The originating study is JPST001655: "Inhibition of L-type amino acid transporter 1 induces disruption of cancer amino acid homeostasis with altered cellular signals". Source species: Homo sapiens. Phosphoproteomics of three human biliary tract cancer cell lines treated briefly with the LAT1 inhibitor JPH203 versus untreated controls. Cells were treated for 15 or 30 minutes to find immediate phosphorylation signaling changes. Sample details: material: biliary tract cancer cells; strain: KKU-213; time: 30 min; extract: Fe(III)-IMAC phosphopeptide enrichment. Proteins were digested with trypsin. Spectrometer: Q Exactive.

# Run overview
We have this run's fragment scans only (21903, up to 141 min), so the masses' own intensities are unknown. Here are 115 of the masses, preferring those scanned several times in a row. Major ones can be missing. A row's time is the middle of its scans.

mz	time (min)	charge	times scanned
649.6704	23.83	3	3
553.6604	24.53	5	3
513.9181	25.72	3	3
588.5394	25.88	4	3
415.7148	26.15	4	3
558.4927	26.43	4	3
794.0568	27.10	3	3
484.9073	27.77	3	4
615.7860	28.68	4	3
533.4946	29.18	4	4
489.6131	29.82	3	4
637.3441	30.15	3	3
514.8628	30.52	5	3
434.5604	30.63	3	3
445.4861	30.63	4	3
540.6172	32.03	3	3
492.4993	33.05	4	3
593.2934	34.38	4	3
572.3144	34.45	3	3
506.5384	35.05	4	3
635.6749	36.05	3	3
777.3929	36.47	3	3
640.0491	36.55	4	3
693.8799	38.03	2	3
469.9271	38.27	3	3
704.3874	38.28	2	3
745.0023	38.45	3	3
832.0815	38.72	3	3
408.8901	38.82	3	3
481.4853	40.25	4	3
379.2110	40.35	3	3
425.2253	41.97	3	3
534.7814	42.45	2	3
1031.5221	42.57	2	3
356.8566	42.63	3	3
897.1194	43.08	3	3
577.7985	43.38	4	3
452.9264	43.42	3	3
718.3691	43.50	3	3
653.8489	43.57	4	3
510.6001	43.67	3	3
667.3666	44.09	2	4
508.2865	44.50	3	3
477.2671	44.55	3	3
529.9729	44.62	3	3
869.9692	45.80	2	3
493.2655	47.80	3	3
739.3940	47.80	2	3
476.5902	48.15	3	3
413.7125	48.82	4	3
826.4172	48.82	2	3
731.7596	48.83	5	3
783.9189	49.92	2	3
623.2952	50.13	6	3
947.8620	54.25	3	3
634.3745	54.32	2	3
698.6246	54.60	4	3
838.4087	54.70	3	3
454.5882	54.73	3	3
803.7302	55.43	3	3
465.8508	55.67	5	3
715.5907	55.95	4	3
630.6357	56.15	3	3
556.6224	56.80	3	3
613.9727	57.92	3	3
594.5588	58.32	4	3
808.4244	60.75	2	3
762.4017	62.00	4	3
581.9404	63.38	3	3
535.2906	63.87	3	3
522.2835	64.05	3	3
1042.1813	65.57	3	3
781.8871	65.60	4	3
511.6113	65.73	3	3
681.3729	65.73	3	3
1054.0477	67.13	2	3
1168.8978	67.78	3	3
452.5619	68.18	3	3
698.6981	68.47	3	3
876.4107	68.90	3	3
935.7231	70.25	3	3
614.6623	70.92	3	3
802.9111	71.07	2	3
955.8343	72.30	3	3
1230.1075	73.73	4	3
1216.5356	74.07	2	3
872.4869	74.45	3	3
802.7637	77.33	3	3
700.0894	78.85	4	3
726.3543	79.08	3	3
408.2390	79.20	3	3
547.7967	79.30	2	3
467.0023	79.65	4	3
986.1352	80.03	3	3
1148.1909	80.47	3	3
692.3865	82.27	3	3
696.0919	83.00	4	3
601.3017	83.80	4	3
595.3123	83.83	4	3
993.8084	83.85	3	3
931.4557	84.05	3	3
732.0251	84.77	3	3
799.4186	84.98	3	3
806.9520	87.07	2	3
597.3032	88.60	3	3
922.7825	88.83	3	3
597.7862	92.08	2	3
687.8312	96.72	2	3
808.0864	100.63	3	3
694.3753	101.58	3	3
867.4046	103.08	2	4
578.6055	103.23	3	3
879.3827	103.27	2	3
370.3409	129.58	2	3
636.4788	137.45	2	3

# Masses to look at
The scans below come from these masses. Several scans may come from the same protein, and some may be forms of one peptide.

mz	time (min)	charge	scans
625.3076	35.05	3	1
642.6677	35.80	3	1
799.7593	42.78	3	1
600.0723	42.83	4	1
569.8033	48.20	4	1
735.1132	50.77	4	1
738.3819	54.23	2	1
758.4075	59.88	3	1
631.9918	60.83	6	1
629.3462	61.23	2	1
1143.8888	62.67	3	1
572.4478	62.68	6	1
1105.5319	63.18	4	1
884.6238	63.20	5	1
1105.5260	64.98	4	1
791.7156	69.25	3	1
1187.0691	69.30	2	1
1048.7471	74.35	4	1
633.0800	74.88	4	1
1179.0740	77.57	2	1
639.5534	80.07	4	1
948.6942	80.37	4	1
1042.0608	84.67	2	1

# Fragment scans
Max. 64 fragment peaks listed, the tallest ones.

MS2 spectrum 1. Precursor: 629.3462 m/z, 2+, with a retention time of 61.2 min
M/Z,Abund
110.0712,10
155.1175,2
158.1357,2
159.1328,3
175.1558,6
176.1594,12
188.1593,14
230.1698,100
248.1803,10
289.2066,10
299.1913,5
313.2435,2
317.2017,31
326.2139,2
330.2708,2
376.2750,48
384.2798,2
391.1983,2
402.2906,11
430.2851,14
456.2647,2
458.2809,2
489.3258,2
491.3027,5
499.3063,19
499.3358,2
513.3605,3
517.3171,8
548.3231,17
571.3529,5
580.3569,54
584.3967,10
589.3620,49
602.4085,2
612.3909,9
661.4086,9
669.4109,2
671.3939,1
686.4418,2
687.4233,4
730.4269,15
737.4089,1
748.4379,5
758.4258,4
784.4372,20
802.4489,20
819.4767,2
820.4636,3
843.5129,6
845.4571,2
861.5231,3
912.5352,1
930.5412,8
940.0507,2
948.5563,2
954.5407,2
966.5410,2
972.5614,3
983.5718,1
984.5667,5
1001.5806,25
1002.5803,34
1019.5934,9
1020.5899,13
Peaks accounted for: whole tag 230.17 | prec-H3PO4^2 580.36 | y1 376.28 | b1 317.20 | b6-H3PO4 784.44 | b3-H3PO4 499.31 | y3 548.32 | y5-H3PO4 730.43 | b2 430.29 | a2 402.29 | a1 289.21 | y4 661.41 | b4-H3PO4 612.39 | y6-H3PO4 843.51 | y2 491.30 | b5-H3PO4 669.41
Candidate peptides: {"(tmt)-SLS(ph)LGDK(tmt)": "99%"}
From: Synergin gamma (SYNRG, Q9UMZ2)

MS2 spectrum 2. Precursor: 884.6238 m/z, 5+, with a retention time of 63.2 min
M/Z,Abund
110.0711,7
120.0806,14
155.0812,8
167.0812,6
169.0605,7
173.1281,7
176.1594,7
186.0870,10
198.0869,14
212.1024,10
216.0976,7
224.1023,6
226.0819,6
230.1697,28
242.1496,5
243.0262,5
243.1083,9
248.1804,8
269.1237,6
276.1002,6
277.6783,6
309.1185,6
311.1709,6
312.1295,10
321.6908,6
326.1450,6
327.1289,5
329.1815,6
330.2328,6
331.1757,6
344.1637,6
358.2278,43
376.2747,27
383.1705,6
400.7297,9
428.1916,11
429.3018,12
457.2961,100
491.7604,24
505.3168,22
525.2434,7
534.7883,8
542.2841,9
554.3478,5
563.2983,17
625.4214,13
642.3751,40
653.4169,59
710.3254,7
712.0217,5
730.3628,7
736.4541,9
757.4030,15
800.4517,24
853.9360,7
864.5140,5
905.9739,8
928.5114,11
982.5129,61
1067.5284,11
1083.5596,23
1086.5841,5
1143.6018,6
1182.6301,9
Peaks accounted for: b2 457.30 | y6 982.51 | b4 653.42 | b1 358.23 | y3 642.38 | whole tag 230.17 | y1 376.27 | b5 800.45 | y6^2 491.76 | y7 1083.56 | y2 505.32 | y4 757.40 | SQ-H2O internal 198.09 | immonium F 120.08 | a4 625.42 | a2 429.30 | b6 928.51 | y18-H3PO4^2 1067.53 | QG internal 186.09 | PGG internal 212.10 | y7^2 542.28 | QN internal 243.11 | b5-CH4SO 736.45 | y8 1182.63 | PG internal 155.08 | y13^2 853.94 | SQ internal 216.10 | PGQNQ internal 525.24 | immonium H 110.07 | PVM(ox) internal 344.16 | a1 330.23 | M(ox)Q internal 276.10 | y3^2 321.69 | SIQ internal 329.18 | b9 1143.60 | SIQ-H2O internal 311.17 | IQ internal 242.15 | b3 554.35 | b8 1086.58 | b6-CH4SO 864.51
Candidate peptides: {"(tmt)-QVPVM(ox)QGTGMQGASIQGGSQPGGFS(ph)PGQNQVTPQDHEK(tmt)": "75%", "(tmt)-QVPVM(ox)QGTGMQGAS(ph)IQGGSQPGGFSPGQNQVTPQDHEK(tmt)": "5%", "(tmt)-QVPVM(ox)QGTGMQGASIQGGS(ph)QPGGFSPGQNQVTPQDHEK(tmt)": "5%"}
The peaks do not settle the modification site.
From: Cleavage stimulation factor subunit 2 (CSTF2, P33240)

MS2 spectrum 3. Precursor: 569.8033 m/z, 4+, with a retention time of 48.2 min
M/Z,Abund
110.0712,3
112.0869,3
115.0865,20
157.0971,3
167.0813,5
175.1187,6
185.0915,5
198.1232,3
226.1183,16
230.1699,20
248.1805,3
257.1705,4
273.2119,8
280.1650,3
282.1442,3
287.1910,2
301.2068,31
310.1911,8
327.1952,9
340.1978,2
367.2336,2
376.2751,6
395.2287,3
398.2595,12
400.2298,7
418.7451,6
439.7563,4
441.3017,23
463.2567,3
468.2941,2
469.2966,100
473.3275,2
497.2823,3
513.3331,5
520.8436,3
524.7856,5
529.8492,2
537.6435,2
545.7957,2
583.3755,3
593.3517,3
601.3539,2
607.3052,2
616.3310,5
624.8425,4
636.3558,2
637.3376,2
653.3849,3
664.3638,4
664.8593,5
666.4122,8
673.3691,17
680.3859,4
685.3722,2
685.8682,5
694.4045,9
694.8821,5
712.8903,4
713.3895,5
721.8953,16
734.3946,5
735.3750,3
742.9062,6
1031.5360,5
Peaks accounted for: b3 469.30 | b1 301.21 | a3 441.30 | whole tag 230.17 | PQ internal 226.12 | b2 398.26 | y5^2 327.20 | b5 694.40 | a1 273.21 | a5 666.41 | y3 400.23 | y1 175.12 | y13-H3PO4^2 742.91 | PS internal 185.09 | PS-H2O internal 167.08 | y7-H3PO4^2 439.76 | PQ-CO internal 198.12 | PPS internal 282.14 | PPSL internal 395.23 | immonium R-NH3 112.09 | PS-CO internal 157.10 | y5 653.38 | y5-NH3 636.36 | y9-H3PO4^2 545.80 | PPSLPD internal 607.31
Candidate peptides: {"(tmt)-APAPQPPSLPDRS(ph)PRPQR": "99%"}
From: Isoform 2 of Synaptopodin (SYNPO, Q8N3V7-2) (or a close relative)

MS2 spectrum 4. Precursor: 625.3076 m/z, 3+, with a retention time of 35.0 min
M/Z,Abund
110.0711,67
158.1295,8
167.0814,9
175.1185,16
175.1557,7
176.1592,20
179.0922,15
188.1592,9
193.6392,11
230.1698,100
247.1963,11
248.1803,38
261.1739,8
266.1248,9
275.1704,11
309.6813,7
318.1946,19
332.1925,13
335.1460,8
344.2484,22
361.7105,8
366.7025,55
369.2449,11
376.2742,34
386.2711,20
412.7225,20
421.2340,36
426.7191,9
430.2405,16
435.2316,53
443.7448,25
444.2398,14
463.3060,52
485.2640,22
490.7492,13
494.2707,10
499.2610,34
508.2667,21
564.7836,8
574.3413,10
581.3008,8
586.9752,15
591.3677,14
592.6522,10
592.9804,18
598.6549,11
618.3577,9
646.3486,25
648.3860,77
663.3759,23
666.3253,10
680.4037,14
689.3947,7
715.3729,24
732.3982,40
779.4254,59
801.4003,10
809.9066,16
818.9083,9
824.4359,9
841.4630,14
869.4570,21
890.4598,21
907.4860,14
Peaks accounted for: whole tag 230.17 | y4 648.39 | immonium H 110.07 | y5 779.43 | b4-H3PO4^2 366.70 | b5-H3PO4^2 435.23 | y2 463.31 | b4-H3PO4 732.40 | b6-H3PO4^2 499.26 | y1 376.27 | b3-NH3 646.35 | b3 663.38 | b5-H3PO4 869.46 | y6-NH3 890.46 | b1 386.27 | y6 907.49 | y3 591.37 | b3^2 332.19 | b2^2 275.17 | b1^2 193.64 | prec-H3PO4^3 592.65 | y3-NH3 574.34 | HQ internal 266.12 | b7-H3PO4^2 564.78
Candidate peptides: {"(tmt)-RYNS(ph)HQMGQSK(tmt)": "99%"}
From: F-box only protein 38 (FBXO38, Q6PIJ6)

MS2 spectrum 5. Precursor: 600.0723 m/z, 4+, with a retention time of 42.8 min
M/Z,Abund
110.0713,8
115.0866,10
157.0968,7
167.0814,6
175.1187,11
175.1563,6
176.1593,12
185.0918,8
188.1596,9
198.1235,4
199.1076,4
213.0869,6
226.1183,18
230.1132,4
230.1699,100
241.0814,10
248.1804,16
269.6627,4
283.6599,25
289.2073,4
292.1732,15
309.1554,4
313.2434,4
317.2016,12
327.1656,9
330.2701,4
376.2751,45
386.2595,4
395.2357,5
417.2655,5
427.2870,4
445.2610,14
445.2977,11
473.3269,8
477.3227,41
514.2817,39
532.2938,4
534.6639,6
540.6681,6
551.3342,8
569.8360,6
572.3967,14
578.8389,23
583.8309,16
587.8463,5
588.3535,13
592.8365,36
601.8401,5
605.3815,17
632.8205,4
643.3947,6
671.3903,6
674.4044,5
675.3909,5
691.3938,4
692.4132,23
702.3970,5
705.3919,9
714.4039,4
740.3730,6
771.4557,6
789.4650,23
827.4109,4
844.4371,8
Peaks accounted for: whole tag 230.17 | y1 376.28 | y2 477.32 | b3-H3PO4 514.28 | b7-H3PO4^2 592.84 | y5 789.47 | y4 692.41 | PQ internal 226.12 | y3 605.38 | b2 445.26 | y3-NH3 588.35 | b1 317.20 | SK(tmt) internal 445.30 | b9-H3PO4^2 705.39 | PQT internal 327.17 | PS internal 185.09 | PS-CO internal 157.10 | y5-H2O 771.46 | b5-H3PO4 740.37 | PESK(tmt) internal 671.39 | PS-H2O internal 167.08 | y5^2 395.24 | y4-H2O 674.40 | y4-NH3 675.39 | a2 417.27 | PQ-CO internal 198.12 | SK(tmt)-H2O internal 427.29 | a1 289.21 | QT internal 230.11 | PQT-H2O internal 309.16 | TP internal 199.11 | b7-H2O^2 632.82 | b6-H3PO4 827.41
Candidate peptides: {"(tmt)-SQS(ph)PESK(tmt)PQTPSQTK(tmt)": "75%", "(tmt)-SQSPES(ph)K(tmt)PQTPSQTK(tmt)": "20%", "(tmt)-SQSPESK(tmt)PQT(ph)PSQTK(tmt)": "5%"}
The peaks do not settle the modification site.
From: Zinc finger MYM-type protein 3 (ZMYM3, Q14202)

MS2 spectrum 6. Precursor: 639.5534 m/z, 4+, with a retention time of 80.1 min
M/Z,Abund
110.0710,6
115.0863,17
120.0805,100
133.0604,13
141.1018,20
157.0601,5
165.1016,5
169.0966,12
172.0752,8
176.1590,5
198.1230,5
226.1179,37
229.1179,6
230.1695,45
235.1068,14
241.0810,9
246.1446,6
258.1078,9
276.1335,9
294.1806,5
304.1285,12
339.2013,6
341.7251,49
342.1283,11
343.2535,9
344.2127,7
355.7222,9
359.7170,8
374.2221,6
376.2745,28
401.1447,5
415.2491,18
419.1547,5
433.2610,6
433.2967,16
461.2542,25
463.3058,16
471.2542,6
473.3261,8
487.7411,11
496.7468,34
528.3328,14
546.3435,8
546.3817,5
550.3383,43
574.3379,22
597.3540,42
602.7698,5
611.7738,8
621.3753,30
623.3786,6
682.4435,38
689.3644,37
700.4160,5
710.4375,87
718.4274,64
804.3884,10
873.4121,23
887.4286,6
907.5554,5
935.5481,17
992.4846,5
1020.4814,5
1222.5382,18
Peaks accounted for: immonium F 120.08 | y5 718.43 | whole tag 230.17 | y3 550.34 | b5 689.36 | y4 621.38 | y1 376.27 | b3 461.25 | b7-H3PO4 873.41 | b4 574.34 | b10-H3PO4 1222.54 | y2 463.31 | b6 804.39 | a4 546.34 | y5^2 359.72 | a3 433.26 | b2 374.22 | b8-H3PO4 1020.48 | y5-H2O 700.42
Candidate peptides: {"(tmt)-SGSLDDS(ph)FSDFQELPASSK(tmt)": "80%", "(tmt)-SGSLDDSFS(ph)DFQELPASSK(tmt)": "15%"}
The peaks do not settle the modification site.
From: Synergin gamma (SYNRG, Q9UMZ2)

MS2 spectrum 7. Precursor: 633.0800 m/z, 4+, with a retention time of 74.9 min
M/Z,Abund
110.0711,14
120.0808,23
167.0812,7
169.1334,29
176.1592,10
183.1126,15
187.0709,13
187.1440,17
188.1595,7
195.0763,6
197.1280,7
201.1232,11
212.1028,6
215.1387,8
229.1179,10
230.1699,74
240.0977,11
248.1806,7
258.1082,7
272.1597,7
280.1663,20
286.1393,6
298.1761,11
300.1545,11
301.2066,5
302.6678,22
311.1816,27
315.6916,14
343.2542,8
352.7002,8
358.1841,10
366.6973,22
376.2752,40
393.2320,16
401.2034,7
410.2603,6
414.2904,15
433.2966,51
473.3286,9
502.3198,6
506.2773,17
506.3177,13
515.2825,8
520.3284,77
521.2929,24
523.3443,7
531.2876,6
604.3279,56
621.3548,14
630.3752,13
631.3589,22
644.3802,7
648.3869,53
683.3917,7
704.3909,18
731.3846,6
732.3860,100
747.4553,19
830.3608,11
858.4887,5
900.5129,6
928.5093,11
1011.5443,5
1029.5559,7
Peaks accounted for: b4-H3PO4 732.39 | y3 520.33 | whole tag 230.17 | b3-H3PO4 604.33 | y4 648.39 | y2 433.30 | y1 376.28 | PV-CO internal 169.13 | b2 521.29 | y4-NH3 631.36 | PVT-H2O internal 280.17 | y5 747.46 | TL-CO internal 187.14 | b1 393.23 | VT-H2O internal 183.11 | y4-H2O^2 315.69 | y4-H2O 630.38 | GE internal 187.07 | VT internal 201.12 | EQ-H2O internal 240.10 | b4 830.36 | PVT internal 298.18 | b6-H3PO4 928.51 | LGE internal 300.15 | EV internal 229.12 | TL internal 215.14 | TLGE internal 401.20 | EQ internal 258.11 | PV internal 197.13 | b7-H3PO4 1029.56 | TLG internal 272.16 | GEV internal 286.14 | y3-H2O 502.32 | y6-NH3 858.49
Candidate peptides: {"(tmt)-YQT(ph)QPVTLGEVEQVQSGK(tmt)": "99%"}
From: Supervillin (SVIL, O95425)

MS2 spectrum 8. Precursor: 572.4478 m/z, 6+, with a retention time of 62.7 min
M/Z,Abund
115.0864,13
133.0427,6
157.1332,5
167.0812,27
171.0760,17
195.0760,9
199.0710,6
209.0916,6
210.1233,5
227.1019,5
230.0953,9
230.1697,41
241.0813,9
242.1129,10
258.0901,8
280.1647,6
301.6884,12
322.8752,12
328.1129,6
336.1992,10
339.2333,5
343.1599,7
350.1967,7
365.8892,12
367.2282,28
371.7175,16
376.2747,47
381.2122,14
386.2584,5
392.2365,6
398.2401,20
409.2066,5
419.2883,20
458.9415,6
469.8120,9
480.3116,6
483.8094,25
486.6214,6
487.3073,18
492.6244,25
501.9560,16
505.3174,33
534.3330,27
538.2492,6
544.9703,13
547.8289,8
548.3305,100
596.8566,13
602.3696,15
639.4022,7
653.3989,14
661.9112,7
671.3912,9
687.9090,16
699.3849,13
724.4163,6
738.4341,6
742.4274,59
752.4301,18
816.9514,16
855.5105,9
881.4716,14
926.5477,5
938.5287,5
Peaks accounted for: b5^2 548.33 | y5-H3PO4 742.43 | y1 376.27 | whole tag 230.17 | y2 505.32 | b1 367.23 | b4^2 483.81 | b6^3 398.24 | b3^2 419.29 | y2-H2O 487.31 | b9-H3PO4^2 752.43 | b8-H3PO4^2 687.91 | b10-H3PO4^2 816.95 | y5-H3PO4^2 371.72 | y3 602.37 | b7^2 653.40 | b11-H3PO4^2 881.47 | b6^2 596.86 | b5^3 365.89 | b4^3 322.88 | y3^2 301.69 | y4-H3PO4^2 336.20 | y4-H3PO4 671.39 | y6-H3PO4 855.51 | PC(cam)-CO internal 230.10 | PC(cam) internal 258.09 | immonium C(cam) 133.04 | EP-H2O internal 209.09 | b2 480.31 | y7-H3PO4 926.55 | a1 339.23 | EP internal 227.10
Candidate peptides: {"(tmt)-HIK(tmt)EEPLS(ph)EEEPC(cam)TSTAIAS(ph)PEK(tmt)": "99%"}
From: Nucleolar protein 58 (NOP58, Q9Y2X3)

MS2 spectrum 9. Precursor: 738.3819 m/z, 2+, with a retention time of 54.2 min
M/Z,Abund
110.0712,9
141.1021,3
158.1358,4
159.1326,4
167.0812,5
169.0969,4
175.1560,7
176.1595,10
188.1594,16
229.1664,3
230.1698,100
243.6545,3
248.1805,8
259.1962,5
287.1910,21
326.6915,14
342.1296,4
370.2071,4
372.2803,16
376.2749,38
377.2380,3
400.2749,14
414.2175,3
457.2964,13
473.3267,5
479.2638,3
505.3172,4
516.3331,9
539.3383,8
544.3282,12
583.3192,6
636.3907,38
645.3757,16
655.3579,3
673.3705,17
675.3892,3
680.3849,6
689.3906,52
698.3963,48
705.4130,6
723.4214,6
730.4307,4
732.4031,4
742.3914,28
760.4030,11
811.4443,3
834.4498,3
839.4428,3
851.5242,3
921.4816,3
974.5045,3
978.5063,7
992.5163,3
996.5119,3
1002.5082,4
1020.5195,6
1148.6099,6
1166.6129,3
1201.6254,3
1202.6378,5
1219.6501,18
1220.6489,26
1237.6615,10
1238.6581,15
Peaks accounted for: whole tag 230.17 | prec-H3PO4^2 689.39 | y3 636.39 | y1 376.27 | b6-H3PO4 742.39 | b1 287.19 | b5 673.37 | a2 372.28 | a5 645.38 | b2 400.27 | b3 457.30 | b4 544.33 | a4 516.33 | y2 539.34 | y7-H3PO4 978.51 | y4-H3PO4 705.41 | a1 259.20 | b8-H3PO4 1002.51 | y5-H3PO4 834.45 | b7-H3PO4 839.44 | y6-H3PO4 921.48 | b5-H2O 655.36
Candidate peptides: {"(tmt)-GLGSES(ph)PYK(tmt)": "99%"}
From: Regulation of nuclear pre-mRNA domain-containing protein 2 (RPRD2, Q5VT52)

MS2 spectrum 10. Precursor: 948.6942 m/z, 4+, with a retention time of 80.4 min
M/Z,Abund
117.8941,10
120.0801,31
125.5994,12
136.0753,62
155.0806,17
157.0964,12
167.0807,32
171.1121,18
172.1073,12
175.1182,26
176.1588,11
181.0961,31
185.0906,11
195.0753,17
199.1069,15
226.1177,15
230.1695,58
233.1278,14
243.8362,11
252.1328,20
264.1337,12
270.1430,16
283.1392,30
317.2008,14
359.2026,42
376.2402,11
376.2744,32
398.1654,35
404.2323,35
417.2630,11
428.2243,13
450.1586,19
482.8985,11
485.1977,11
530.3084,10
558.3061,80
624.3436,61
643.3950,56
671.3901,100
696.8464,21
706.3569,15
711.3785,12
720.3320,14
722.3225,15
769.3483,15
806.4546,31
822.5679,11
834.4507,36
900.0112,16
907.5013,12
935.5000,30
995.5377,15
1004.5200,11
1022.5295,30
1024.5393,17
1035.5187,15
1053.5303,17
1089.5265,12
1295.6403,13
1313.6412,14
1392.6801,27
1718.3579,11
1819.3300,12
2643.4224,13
Peaks accounted for: b5 671.39 | b4 558.31 | immonium Y 136.08 | y6-H3PO4 624.34 | whole tag 230.17 | a5 643.40 | y3 359.20 | b6 834.45 | b2 404.23 | PGQD internal 398.17 | SP-H2O internal 167.08 | a6 806.45 | PT-H2O internal 181.10 | PGQ internal 283.14 | b8 1022.53 | b7 935.50 | y1 175.12 | PTA-H2O internal 252.13 | GL internal 171.11 | PG internal 155.08 | y11-H3PO4 1053.53 | PTA internal 270.14 | y6 722.32 | QP internal 226.12 | PT internal 199.11 | y13-H3PO4 1313.64 | b1 317.20 | y4-H3PO4 428.22 | SP-CO internal 157.10 | a7 907.50 | y7-H3PO4 711.38 | a2 376.24 | SP internal 185.09 | b8-H2O 1004.52 | PGQDS internal 485.20 | a4 530.31
Candidate peptides: {"(tmt)-SSPGLYTSPGQDSLQPTAVS(ph)PPYGGDISPVS(ph)PSR picked at isotope +1": "60%", "(tmt)-SSPGLYTSPGQDS(ph)LQPTAVSPPYGGDISPVS(ph)PSR picked at isotope +1": "15%", "(tmt)-SSPGLYTSPGQDSLQPT(ph)AVSPPYGGDISPVS(ph)PSR picked at isotope +1": "5%"}
The peaks do not settle the modification site.
From: Isoform 2 of Synaptopodin (SYNPO, Q8N3V7-2) (or a close relative)

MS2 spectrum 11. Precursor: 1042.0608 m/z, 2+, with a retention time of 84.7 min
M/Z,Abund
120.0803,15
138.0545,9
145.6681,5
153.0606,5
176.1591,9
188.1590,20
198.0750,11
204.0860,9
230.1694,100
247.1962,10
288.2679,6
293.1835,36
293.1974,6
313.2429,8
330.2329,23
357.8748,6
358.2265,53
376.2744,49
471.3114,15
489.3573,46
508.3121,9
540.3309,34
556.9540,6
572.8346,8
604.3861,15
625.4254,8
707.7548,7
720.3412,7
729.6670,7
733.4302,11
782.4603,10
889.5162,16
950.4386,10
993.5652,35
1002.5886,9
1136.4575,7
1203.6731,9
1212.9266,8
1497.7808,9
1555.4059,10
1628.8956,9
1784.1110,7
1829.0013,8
Peaks accounted for: whole tag 230.17 | b1 358.23 | y1 376.27 | y2 489.36 | b3-H3PO4 540.33 | a1 330.23 | y6 889.52 | y3 604.39 | b2 471.31 | y4 733.43 | b5-H3PO4 782.46 | y10 1203.67
Candidate peptides: {"(tmt)-QLS(ph)LEGSGLGVEDLK(tmt)": "99%"}
From: Synergin gamma (SYNRG, Q9UMZ2)

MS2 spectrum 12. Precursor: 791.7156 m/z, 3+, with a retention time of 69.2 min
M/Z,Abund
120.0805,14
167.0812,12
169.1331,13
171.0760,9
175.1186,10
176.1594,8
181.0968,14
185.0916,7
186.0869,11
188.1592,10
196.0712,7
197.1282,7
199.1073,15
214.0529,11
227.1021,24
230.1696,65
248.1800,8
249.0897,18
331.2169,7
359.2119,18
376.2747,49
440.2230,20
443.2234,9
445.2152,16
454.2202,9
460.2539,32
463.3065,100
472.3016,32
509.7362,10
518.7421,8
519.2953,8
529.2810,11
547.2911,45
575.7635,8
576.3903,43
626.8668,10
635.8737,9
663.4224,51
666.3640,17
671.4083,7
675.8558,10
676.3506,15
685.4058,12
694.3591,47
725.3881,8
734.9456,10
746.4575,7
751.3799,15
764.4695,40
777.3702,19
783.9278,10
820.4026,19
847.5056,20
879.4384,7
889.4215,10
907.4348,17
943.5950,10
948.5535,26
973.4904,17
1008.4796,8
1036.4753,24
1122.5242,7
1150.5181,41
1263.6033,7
Peaks accounted for: y2 463.31 | whole tag 230.17 | y4 663.42 | y1 376.27 | b4 694.36 | b3 547.29 | y3 576.39 | b9-H3PO4 1150.52 | y5 764.47 | y7-CH4SO 948.55 | b8-H3PO4 1036.48 | y6-CH4SO 847.51 | b6-H3PO4 820.40 | b1 359.21 | TM(ox) internal 249.09 | b7-H3PO4 907.43 | a4 666.36 | b4-H2O 676.35 | b5 751.38 | immonium F 120.08 | b3-H2O 529.28 | y10-H2O^2 675.86 | a3 519.30 | y5-H2O 746.46 | b10-H3PO4 1263.60 | a1 331.22
Candidate peptides: {"(tmt)-ETSFGS(ph)SENITM(ox)TSLSK(tmt)": "70%", "(tmt)-ETSFGSS(ph)ENITM(ox)TSLSK(tmt)": "30%"}
The peaks do not settle the modification site.
From: Synergin gamma (SYNRG, Q9UMZ2)

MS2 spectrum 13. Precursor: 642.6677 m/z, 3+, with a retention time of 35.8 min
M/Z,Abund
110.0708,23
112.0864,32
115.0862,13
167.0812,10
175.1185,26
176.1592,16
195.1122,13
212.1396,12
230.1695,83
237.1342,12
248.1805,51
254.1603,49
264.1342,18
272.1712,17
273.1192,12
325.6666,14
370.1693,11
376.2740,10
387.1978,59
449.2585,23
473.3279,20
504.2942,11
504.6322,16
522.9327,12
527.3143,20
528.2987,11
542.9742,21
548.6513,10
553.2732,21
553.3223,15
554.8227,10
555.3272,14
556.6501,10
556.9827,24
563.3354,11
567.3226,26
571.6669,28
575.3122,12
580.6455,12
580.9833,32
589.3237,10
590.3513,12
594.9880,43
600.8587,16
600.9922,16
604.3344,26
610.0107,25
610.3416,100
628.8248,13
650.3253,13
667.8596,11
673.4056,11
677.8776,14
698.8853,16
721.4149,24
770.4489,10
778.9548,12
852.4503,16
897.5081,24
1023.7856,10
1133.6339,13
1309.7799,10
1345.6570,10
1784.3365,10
Peaks accounted for: no ion series assigned
Candidate peptides: unassigned

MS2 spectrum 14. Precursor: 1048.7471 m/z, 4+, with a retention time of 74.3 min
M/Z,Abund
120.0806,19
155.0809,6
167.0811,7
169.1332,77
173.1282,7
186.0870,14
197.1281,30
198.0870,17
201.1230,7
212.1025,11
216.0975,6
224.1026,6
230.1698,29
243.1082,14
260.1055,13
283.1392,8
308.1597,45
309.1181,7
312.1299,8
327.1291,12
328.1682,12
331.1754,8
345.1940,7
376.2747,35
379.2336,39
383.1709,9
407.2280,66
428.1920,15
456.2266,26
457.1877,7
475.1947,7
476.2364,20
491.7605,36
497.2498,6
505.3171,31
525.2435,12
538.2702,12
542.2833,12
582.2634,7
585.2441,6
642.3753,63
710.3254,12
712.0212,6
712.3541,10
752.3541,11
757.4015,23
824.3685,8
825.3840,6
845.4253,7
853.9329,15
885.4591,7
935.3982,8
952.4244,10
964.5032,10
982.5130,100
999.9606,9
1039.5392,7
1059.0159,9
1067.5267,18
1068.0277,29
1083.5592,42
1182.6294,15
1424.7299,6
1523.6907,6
Peaks accounted for: y6 982.51 | y3 642.38 | y7 1083.56 | y6^2 491.76 | y1 376.27 | y2 505.32 | y18-H3PO4^2 13C 1068.03 | whole tag 230.17 | y4 757.40 | immonium F 120.08 | y18-H3PO4^2 1067.53 | GTG-H2O internal 198.09 | y13^2 853.93 | y8 1182.63 | QGG internal 243.11 | PGQNQ internal 525.24 | y7^2 542.28 | PGG internal 212.10 | y6-H2O 964.50 | QPG internal 283.14 | y13-NH3^2 845.43 | y5 885.46 | y10 1424.73 | GTG internal 216.10
Candidate peptides: {"(tmt)-PVM(ox)QGTGMQGASIQGGSQPGGFS(ph)PGQNQVTPQDHEK(tmt)": "75%", "(tmt)-PVM(ox)QGT(ph)GMQGASIQGGSQPGGFSPGQNQVTPQDHEK(tmt)": "5%"}
The peaks do not settle the modification site.
From: Cleavage stimulation factor subunit 2 (CSTF2, P33240), if the peptide is right

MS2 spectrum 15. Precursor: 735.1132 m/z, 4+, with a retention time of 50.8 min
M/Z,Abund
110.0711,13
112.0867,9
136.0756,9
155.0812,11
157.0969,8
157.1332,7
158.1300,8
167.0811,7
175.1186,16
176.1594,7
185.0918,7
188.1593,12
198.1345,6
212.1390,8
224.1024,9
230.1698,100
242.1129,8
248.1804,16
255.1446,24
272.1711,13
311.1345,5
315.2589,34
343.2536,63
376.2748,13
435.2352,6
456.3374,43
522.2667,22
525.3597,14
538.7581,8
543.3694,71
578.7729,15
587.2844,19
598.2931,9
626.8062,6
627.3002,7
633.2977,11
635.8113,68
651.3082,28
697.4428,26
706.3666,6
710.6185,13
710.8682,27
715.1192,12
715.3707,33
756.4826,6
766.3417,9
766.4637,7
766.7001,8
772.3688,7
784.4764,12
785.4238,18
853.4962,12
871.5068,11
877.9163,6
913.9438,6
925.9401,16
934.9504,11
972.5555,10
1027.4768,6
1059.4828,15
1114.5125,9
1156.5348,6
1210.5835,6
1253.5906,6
Peaks accounted for: whole tag 230.17 | b3 543.37 | y11^2 635.81 | b1 343.25 | b2 456.34 | a1 315.26 | y5 651.31 | prec-H3PO4^4 13C 710.87 | b5 697.44 | y2-NH3 255.14 | y4 522.27 | y10^2 587.28 | b14-H3PO4^2 785.42 | y1 175.12 | y9-NH3 1059.48 | y10-NH3^2 578.77 | b3-H2O 525.36 | prec-H3PO4^4 710.62 | y2 272.17 | b6 784.48 | b7-H2O 853.50 | b7 871.51 | y5-H2O 633.30 | PG internal 155.08 | b8 972.56 | y6 766.34 | SPG-H2O internal 224.10 | immonium R-NH3 112.09 | immonium Y 136.08 | SP-CO internal 157.10 | SPG internal 242.11 | y9^2 538.76 | y11-NH3^2 627.30 | b6-H2O 766.46 | SP-H2O internal 167.08 | SP internal 185.09 | a6 756.48 | y3 435.24 | y11-H2O^2 626.81 | y11-NH3 1253.59 | y10-NH3 1156.53
Candidate peptides: {"(tmt)-IISPGSSTPSSTRS(ph)PPPGRDESYPR": "90%"}
From: Regulation of nuclear pre-mRNA domain-containing protein 2 (RPRD2, Q5VT52)

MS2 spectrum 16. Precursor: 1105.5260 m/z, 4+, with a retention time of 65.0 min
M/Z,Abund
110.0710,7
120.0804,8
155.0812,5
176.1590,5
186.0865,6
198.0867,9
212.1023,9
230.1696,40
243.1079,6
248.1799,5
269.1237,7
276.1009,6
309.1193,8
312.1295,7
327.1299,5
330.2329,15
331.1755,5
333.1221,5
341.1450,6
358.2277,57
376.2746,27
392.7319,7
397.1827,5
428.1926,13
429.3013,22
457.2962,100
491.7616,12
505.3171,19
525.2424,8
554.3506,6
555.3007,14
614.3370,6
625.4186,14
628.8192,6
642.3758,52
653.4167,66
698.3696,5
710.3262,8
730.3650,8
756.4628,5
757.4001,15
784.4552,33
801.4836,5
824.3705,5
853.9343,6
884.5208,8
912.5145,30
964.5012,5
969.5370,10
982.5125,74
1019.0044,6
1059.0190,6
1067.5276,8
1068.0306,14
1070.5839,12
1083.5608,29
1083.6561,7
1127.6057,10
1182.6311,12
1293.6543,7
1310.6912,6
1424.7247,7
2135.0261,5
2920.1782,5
Peaks accounted for: b2 457.30 | y6 982.51 | b4 653.42 | b1 358.23 | y3 642.38 | whole tag 230.17 | b5 784.46 | b6 912.51 | y7 1083.56 | y1 376.27 | a2 429.30 | y2 505.32 | y4 757.40 | a1 330.23 | y18-H3PO4^2 13C 1068.03 | a4 625.42 | y8 1182.63 | b8 1070.58 | y6^2 491.76 | b7 969.54 | b9 1127.61 | PGG internal 212.10 | y18-H3PO4^2 1067.53 | immonium F 120.08 | a6 884.52 | PGQNQ internal 525.24 | y10 1424.72 | y9-NH3 1293.65 | immonium H 110.07 | y17-H3PO4^2 1019.00 | M(ox)Q internal 276.10 | QN internal 243.11 | b3 554.35 | QG internal 186.09 | y13^2 853.93 | y9 1310.69 | PQD internal 341.15 | a5 756.46 | PGQN internal 397.18 | GM(ox)Q internal 333.12 | y6-H2O 964.50 | PG internal 155.08
Candidate peptides: {"(tmt)-QVPVMQGTGM(ox)QGASIQGGSQPGGFS(ph)PGQNQVTPQDHEK(tmt)": "98%"}
From: Cleavage stimulation factor subunit 2 (CSTF2, P33240)

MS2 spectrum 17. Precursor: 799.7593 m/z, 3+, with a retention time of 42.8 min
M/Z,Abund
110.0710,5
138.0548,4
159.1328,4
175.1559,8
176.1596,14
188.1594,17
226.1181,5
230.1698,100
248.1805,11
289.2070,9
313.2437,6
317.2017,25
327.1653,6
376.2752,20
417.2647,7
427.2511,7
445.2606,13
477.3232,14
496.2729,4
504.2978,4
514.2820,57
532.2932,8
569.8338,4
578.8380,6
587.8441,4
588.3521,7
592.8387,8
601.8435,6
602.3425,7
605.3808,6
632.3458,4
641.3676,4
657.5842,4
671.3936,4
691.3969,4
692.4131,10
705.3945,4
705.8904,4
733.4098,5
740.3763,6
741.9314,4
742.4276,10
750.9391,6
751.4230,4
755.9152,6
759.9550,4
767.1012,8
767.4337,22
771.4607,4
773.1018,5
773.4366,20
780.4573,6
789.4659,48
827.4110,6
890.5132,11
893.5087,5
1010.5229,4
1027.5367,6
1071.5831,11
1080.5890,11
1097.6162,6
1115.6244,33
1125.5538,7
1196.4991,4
Peaks accounted for: whole tag 230.17 | b3-H3PO4 514.28 | y5 789.47 | y8 1115.62 | b1 317.20 | y1 376.28 | y2 477.32 | b2 445.26 | y6 890.51 | y4 692.41 | a1 289.21 | prec-H3PO4^3 767.10 | b7-H3PO4^2 592.84 | y3-NH3 588.35 | a2 417.26 | b2-H2O 427.25 | y3 605.38 | b6-H3PO4 827.41 | b10-H3PO4^2 755.92 | y10^2 780.46 | b5-H3PO4 740.38 | y8-H2O 1097.62 | PQT internal 327.17 | PQ internal 226.12 | y12^2 893.51 | b9-H3PO4^2 13C 705.89 | PESK(tmt) internal 671.39 | b8-H3PO4^2 641.37 | y5-H2O 771.46 | b9-H3PO4^2 705.39
Candidate peptides: {"(tmt)-SQS(ph)PESK(tmt)PQTPSQTK(tmt)": "99%"}
From: Zinc finger MYM-type protein 3 (ZMYM3, Q14202)

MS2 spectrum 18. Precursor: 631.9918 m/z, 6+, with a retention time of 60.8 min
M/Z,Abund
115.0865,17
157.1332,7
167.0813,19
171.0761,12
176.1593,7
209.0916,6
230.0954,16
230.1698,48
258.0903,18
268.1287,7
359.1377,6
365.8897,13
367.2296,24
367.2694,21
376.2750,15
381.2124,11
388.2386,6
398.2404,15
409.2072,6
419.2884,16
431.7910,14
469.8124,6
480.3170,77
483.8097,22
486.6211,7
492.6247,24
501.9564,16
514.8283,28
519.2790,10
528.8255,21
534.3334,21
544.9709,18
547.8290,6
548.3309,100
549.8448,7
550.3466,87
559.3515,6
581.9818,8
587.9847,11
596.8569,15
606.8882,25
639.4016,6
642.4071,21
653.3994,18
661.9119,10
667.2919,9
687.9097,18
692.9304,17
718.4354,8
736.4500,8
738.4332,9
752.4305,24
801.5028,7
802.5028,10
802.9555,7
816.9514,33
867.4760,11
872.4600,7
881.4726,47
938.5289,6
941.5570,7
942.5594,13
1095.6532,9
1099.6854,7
Relative to scan 8, this peptide measures about 357.26 Da heavier. The peaks in common include that scan's b3^2, b4^2, b5^2, b5^3, b6^2, b6^3, b7^2 and y1.
Peaks accounted for: b5^2 548.33 | y6-H3PO4^2 550.35 | b2 480.32 | whole tag 230.17 | b11-H3PO4^2 881.47 | b10-H3PO4^2 816.95 | y5-H3PO4^2 514.83 | y7-H3PO4^2 606.89 | b9-H3PO4^2 752.43 | b1 367.23 | b4^2 483.81 | y8-H3PO4^2 642.41 | y2^2 367.27 | b8-H3PO4^2 687.91 | PC(cam) internal 258.09 | b7^2 653.40 | y9-H3PO4^2 692.93 | PC(cam)-CO internal 230.10 | b3^2 419.29 | b6^2 596.86 | y1 376.28 | b6^3 398.24 | y3^2 431.79 | b5^3 365.89 | b5 1095.65 | y10-H3PO4^2 736.45 | y6-H3PO4 1099.69 | PC(cam)T internal 359.14
Candidate peptides: {"(tmt)-HIK(tmt)EEPLS(ph)EEEPC(cam)TSTAIAS(ph)PEK(tmt)K(tmt)": "99%"}
From: Nucleolar protein 58 (NOP58, Q9Y2X3)

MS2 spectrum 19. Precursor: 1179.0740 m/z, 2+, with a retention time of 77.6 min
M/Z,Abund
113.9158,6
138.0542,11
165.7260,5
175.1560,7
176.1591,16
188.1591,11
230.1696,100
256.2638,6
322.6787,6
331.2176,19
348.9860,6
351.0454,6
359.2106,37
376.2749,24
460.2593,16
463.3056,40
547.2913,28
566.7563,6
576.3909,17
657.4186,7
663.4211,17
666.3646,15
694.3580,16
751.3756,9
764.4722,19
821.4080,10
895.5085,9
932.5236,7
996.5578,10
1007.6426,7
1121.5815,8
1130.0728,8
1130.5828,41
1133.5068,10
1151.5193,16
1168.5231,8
Peaks accounted for: whole tag 230.17 | y2 463.31 | b1 359.21 | b3 547.29 | y1 376.27 | a1 331.22 | y5 764.47 | y4 663.42 | y3 576.39 | b2 460.26 | b4 694.36 | a4 666.36 | y7 996.56 | y6 895.51 | b5 751.38 | prec-H3PO4^2 1130.07
Candidate peptides: {"(tmt)-ETSFGS(ph)SENITMTSLSK(tmt)": "50%", "(tmt)-ETSFGSS(ph)ENITMTSLSK(tmt)": "40%", "(tmt)-ETSFGSSENIT(ph)MTSLSK(tmt)": "10%"}
The peaks do not settle the modification site.
From: Synergin gamma (SYNRG, Q9UMZ2)

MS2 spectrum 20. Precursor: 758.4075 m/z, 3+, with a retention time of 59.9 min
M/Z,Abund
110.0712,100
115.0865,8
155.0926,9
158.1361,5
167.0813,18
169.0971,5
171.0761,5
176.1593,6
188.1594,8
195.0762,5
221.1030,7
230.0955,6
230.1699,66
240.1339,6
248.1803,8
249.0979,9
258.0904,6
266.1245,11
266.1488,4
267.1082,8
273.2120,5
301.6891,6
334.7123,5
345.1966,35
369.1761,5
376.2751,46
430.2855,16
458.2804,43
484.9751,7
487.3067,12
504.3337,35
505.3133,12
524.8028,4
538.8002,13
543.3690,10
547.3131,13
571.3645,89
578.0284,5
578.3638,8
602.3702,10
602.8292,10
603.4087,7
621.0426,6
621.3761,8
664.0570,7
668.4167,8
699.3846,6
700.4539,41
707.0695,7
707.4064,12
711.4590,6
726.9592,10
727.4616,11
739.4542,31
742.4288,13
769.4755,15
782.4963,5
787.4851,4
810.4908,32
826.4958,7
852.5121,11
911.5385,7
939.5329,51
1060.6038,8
Peaks accounted for: immonium H 110.07 | b3 571.36 | whole tag 230.17 | b7 939.53 | y1 376.28 | b2 458.28 | y4 700.45 | b1 345.20 | y2 504.33 | b6 810.49 | b5 739.45 | a2 430.29 | y5-H3PO4 769.48 | b8^2 538.80 | y2-NH3 487.31 | HQ internal 266.12 | b9^2 602.83 | a3 543.37 | EH-H2O internal 249.10 | b4 668.42 | EH internal 267.11 | a7 911.54 | PAA internal 240.13 | a5 711.46 | a6 782.50 | PA internal 169.10 | PAAE internal 369.18
Candidate peptides: {"(tmt)-DILPAAEHQTTS(ph)PVQK(tmt)": "45%", "(tmt)-DILPAAEHQT(ph)TSPVQK(tmt)": "25%", "(tmt)-DILPAAEHQTT(ph)SPVQK(tmt)": "20%"}
The peaks do not settle the modification site.
From: Zinc finger protein 551 (ZNF551, Q7Z340)

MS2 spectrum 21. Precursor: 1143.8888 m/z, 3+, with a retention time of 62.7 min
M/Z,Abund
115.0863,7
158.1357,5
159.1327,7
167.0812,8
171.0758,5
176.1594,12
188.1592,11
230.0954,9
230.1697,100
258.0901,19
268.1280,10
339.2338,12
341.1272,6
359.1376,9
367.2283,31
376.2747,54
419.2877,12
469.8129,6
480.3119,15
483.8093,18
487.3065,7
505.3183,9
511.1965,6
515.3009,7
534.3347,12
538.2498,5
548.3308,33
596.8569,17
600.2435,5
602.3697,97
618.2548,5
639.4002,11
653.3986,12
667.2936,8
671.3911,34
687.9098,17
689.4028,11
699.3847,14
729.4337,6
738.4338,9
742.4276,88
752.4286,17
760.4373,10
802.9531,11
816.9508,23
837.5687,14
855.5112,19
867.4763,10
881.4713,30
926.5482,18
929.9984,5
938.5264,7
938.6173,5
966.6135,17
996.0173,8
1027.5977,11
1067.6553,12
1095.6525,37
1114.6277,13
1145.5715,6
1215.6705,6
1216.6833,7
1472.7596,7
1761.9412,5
Same neutral mass as scan 8, at another charge and at about the same time. Recurring here: scan 8's b3^2, b4^2, b5^2, b6^2, b7^2, y1, y2 and y3.
Peaks accounted for: whole tag 230.17 | y3 602.37 | y5-H3PO4 742.43 | y1 376.27 | b5 1095.65 | y4-H3PO4 671.39 | b5^2 548.33 | b1 367.23 | b11-H3PO4^2 881.47 | b10-H3PO4^2 816.95 | y6-H3PO4 855.51 | PC(cam) internal 258.09 | y7-H3PO4 926.55 | b4^2 483.81 | b4 966.61 | b6^2 596.86 | b9-H3PO4^2 752.43 | b8-H3PO4^2 687.91 | b2 480.31 | b3 837.57 | y9-H3PO4 1114.63 | b3^2 419.29 | a5 1067.66 | b7^2 653.40 | a1 339.23 | y8-H3PO4 1027.60 | y2 505.32 | PC(cam)-CO internal 230.10 | PC(cam)T internal 359.14 | y2-H2O 487.31 | y12-H3PO4 1472.76 | y10-H3PO4 13C 1216.68 | y10-H3PO4 1215.67 | IK(tmt)EE internal 729.43 | PC(cam)T-H2O internal 341.13 | a4 938.62 | PC(cam)TSTA internal 618.25 | b11-H3PO4 1761.94 | b12-H3PO4^2 930.00
Candidate peptides: {"(tmt)-HIK(tmt)EEPLS(ph)EEEPC(cam)TSTAIAS(ph)PEK(tmt)": "99%"}
From: Nucleolar protein 58 (NOP58, Q9Y2X3)

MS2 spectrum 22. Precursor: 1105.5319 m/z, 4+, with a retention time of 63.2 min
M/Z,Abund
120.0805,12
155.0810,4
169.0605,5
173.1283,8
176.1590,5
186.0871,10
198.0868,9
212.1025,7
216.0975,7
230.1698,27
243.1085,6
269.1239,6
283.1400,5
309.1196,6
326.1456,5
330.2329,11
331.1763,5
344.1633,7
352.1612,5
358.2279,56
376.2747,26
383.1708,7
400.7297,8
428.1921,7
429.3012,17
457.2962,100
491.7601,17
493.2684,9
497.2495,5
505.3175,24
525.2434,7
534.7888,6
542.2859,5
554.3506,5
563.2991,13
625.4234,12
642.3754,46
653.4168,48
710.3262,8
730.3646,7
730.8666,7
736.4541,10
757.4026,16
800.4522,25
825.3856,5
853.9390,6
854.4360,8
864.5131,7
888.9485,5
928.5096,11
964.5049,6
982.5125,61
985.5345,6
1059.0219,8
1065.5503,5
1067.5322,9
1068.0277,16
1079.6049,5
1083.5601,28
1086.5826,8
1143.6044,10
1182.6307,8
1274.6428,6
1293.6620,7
Same precursor as scan 16, but 2 min earlier. A modification may sit on another residue here, which would move the fragments between the two sites. The peaks in common include scan 16's y2, y3, y4, y6, y6^2, y7, y8 and y13^2.
Peaks accounted for: b2 457.30 | y6 982.51 | b1 358.23 | b4 653.42 | y3 642.38 | y7 1083.56 | whole tag 230.17 | y1 376.27 | b5 800.45 | y2 505.32 | y6^2 491.76 | a2 429.30 | y18-H3PO4^2 13C 1068.03 | y4 757.40 | immonium F 120.08 | a4 625.42 | a1 330.23 | b6 928.51 | b9 1143.60 | b5-CH4SO 736.45 | QG internal 186.09 | y18-H3PO4^2 1067.53 | SQ-H2O internal 198.09 | y8 1182.63 | y13^2 13C 854.44 | b8 1086.58 | b6-CH4SO 864.51 | PVM(ox) internal 344.16 | PGG internal 212.10 | SQ internal 216.10 | PGQNQ internal 525.24 | y9-NH3 1293.66 | b10 1274.64 | y6-H2O 964.50 | b7 985.53 | QN internal 243.11 | y13^2 853.94 | b3 554.35 | y7^2 542.29 | b9-CH4SO 1079.60 | QPG internal 283.14 | y7-H2O 1065.55 | PG internal 155.08
Candidate peptides: {"(tmt)-QVPVM(ox)QGTGMQGASIQGGSQPGGFS(ph)PGQNQVTPQDHEK(tmt)": "80%", "(tmt)-QVPVM(ox)QGTGMQGAS(ph)IQGGSQPGGFSPGQNQVTPQDHEK(tmt)": "10%", "(tmt)-QVPVM(ox)QGTGMQGASIQGGS(ph)QPGGFSPGQNQVTPQDHEK(tmt)": "5%"}
The peaks do not settle the modification site.
From: Cleavage stimulation factor subunit 2 (CSTF2, P33240)

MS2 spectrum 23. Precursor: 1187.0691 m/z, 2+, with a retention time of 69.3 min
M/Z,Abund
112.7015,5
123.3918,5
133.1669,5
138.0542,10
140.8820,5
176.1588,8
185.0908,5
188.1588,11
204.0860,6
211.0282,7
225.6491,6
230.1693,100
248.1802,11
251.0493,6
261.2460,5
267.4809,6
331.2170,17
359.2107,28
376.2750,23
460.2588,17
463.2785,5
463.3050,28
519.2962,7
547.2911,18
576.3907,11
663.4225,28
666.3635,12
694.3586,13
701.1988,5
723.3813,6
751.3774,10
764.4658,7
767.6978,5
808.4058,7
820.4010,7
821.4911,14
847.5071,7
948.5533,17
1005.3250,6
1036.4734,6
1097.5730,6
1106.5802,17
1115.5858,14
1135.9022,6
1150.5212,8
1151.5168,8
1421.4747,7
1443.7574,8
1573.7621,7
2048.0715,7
Peaks accounted for: whole tag 230.17 | b1 359.21 | y2 463.31 | y4 663.42 | y1 376.28 | b3 547.29 | a1 331.22 | y7-CH4SO 948.55 | b2 460.26 | b4 694.36 | a4 666.36 | y3 576.39 | b5 751.38 | b9-H3PO4 13C 1151.52 | b9-H3PO4 1150.52 | y5 764.47 | a3 519.30 | y6-CH4SO 847.51 | b6-H3PO4 820.40 | a5 723.38 | b8-H3PO4 1036.47
Candidate peptides: {"(tmt)-ETSFGS(ph)SENITM(ox)TSLSK(tmt)": "55%", "(tmt)-ETSFGSS(ph)ENITM(ox)TSLSK(tmt)": "30%", "(tmt)-ETSFGSSENIT(ph)M(ox)TSLSK(tmt)": "10%"}
The peaks do not settle the modification site.
From: Synergin gamma (SYNRG, Q9UMZ2)

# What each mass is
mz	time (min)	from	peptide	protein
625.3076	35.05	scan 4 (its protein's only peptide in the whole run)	(tmt)-RYNS(ph)HQMGQSK(tmt)	FBXO38 (rests on one peptide)
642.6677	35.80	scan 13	unlabelled	-
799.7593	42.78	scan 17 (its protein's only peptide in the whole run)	(tmt)-SQS(ph)PESK(tmt)PQTPSQTK(tmt)	ZMYM3 (rests on one peptide)
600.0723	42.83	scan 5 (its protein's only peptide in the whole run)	(tmt)-SQS(ph)PESK(tmt)PQTPSQTK(tmt) (site uncertain)	ZMYM3 (rests on one peptide)
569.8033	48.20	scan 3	(tmt)-APAPQPPSLPDRS(ph)PRPQR	SYNPO (or a close relative)
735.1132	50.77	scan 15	(tmt)-IISPGSSTPSSTRS(ph)PPPGRDESYPR	RPRD2
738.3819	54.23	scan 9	(tmt)-GLGSES(ph)PYK(tmt)	RPRD2
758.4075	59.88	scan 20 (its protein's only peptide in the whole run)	(tmt)-DILPAAEHQTTS(ph)PVQK(tmt) (site uncertain)	ZNF551 (rests on one peptide)
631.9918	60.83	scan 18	(tmt)-HIK(tmt)EEPLS(ph)EEEPC(cam)TSTAIAS(ph)PEK(tmt)K(tmt)	NOP58
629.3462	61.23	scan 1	(tmt)-SLS(ph)LGDK(tmt)	SYNRG
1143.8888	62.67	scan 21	(tmt)-HIK(tmt)EEPLS(ph)EEEPC(cam)TSTAIAS(ph)PEK(tmt)	NOP58
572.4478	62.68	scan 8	(tmt)-HIK(tmt)EEPLS(ph)EEEPC(cam)TSTAIAS(ph)PEK(tmt)	NOP58
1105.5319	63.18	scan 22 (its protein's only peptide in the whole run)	(tmt)-QVPVM(ox)QGTGMQGASIQGGSQPGGFS(ph)PGQNQVTPQDHEK(tmt) (site uncertain)	CSTF2 (rests on one peptide)
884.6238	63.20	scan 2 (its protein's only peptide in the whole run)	(tmt)-QVPVM(ox)QGTGMQGASIQGGSQPGGFS(ph)PGQNQVTPQDHEK(tmt) (site uncertain)	CSTF2 (rests on one peptide)
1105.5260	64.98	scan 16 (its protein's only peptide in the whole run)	(tmt)-QVPVMQGTGM(ox)QGASIQGGSQPGGFS(ph)PGQNQVTPQDHEK(tmt)	CSTF2 (rests on one peptide)
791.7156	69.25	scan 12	(tmt)-ETSFGS(ph)SENITM(ox)TSLSK(tmt) (site uncertain)	SYNRG
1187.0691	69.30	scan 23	(tmt)-ETSFGS(ph)SENITM(ox)TSLSK(tmt) (site uncertain)	SYNRG
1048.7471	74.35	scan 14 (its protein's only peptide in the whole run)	(tmt)-PVM(ox)QGTGMQGASIQGGSQPGGFS(ph)PGQNQVTPQDHEK(tmt) (uncertain)	CSTF2, if the peptide is right (rests on one peptide)
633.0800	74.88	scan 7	(tmt)-YQT(ph)QPVTLGEVEQVQSGK(tmt)	SVIL
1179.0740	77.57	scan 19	(tmt)-ETSFGS(ph)SENITMTSLSK(tmt) (site uncertain)	SYNRG
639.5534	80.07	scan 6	(tmt)-SGSLDDS(ph)FSDFQELPASSK(tmt) (site uncertain)	SYNRG
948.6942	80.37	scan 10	(tmt)-SSPGLYTSPGQDSLQPTAVS(ph)PPYGGDISPVS(ph)PSR picked at isotope +1 (site uncertain)	SYNPO (or a close relative)
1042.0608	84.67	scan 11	(tmt)-QLS(ph)LEGSGLGVEDLK(tmt)	SYNRG

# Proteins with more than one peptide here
- Scans 1, 6, 11, 12, 19 and 23: 4 peptides of Synergin gamma (SYNRG, Q9UMZ2). These scans cover residues 467-485, 750-764, 930-946 and 1073-1079 of its 1314 residues.
- Scans 3 and 10: 2 peptides of Isoform 2 of Synaptopodin (SYNPO, Q8N3V7-2). These scans cover residues 269-286 and 619-652 of its 903 residues. Each could also come from a close relative.
- Scans 8, 18 and 21: 2 peptides of Nucleolar protein 58 (NOP58, Q9Y2X3). These scans cover residues 495-518 of its 529 residues.
- Scans 9 and 15: 2 peptides of Regulation of nuclear pre-mRNA domain-containing protein 2 (RPRD2, Q5VT52). These scans cover residues 756-780 and 793-801 of its 1461 residues.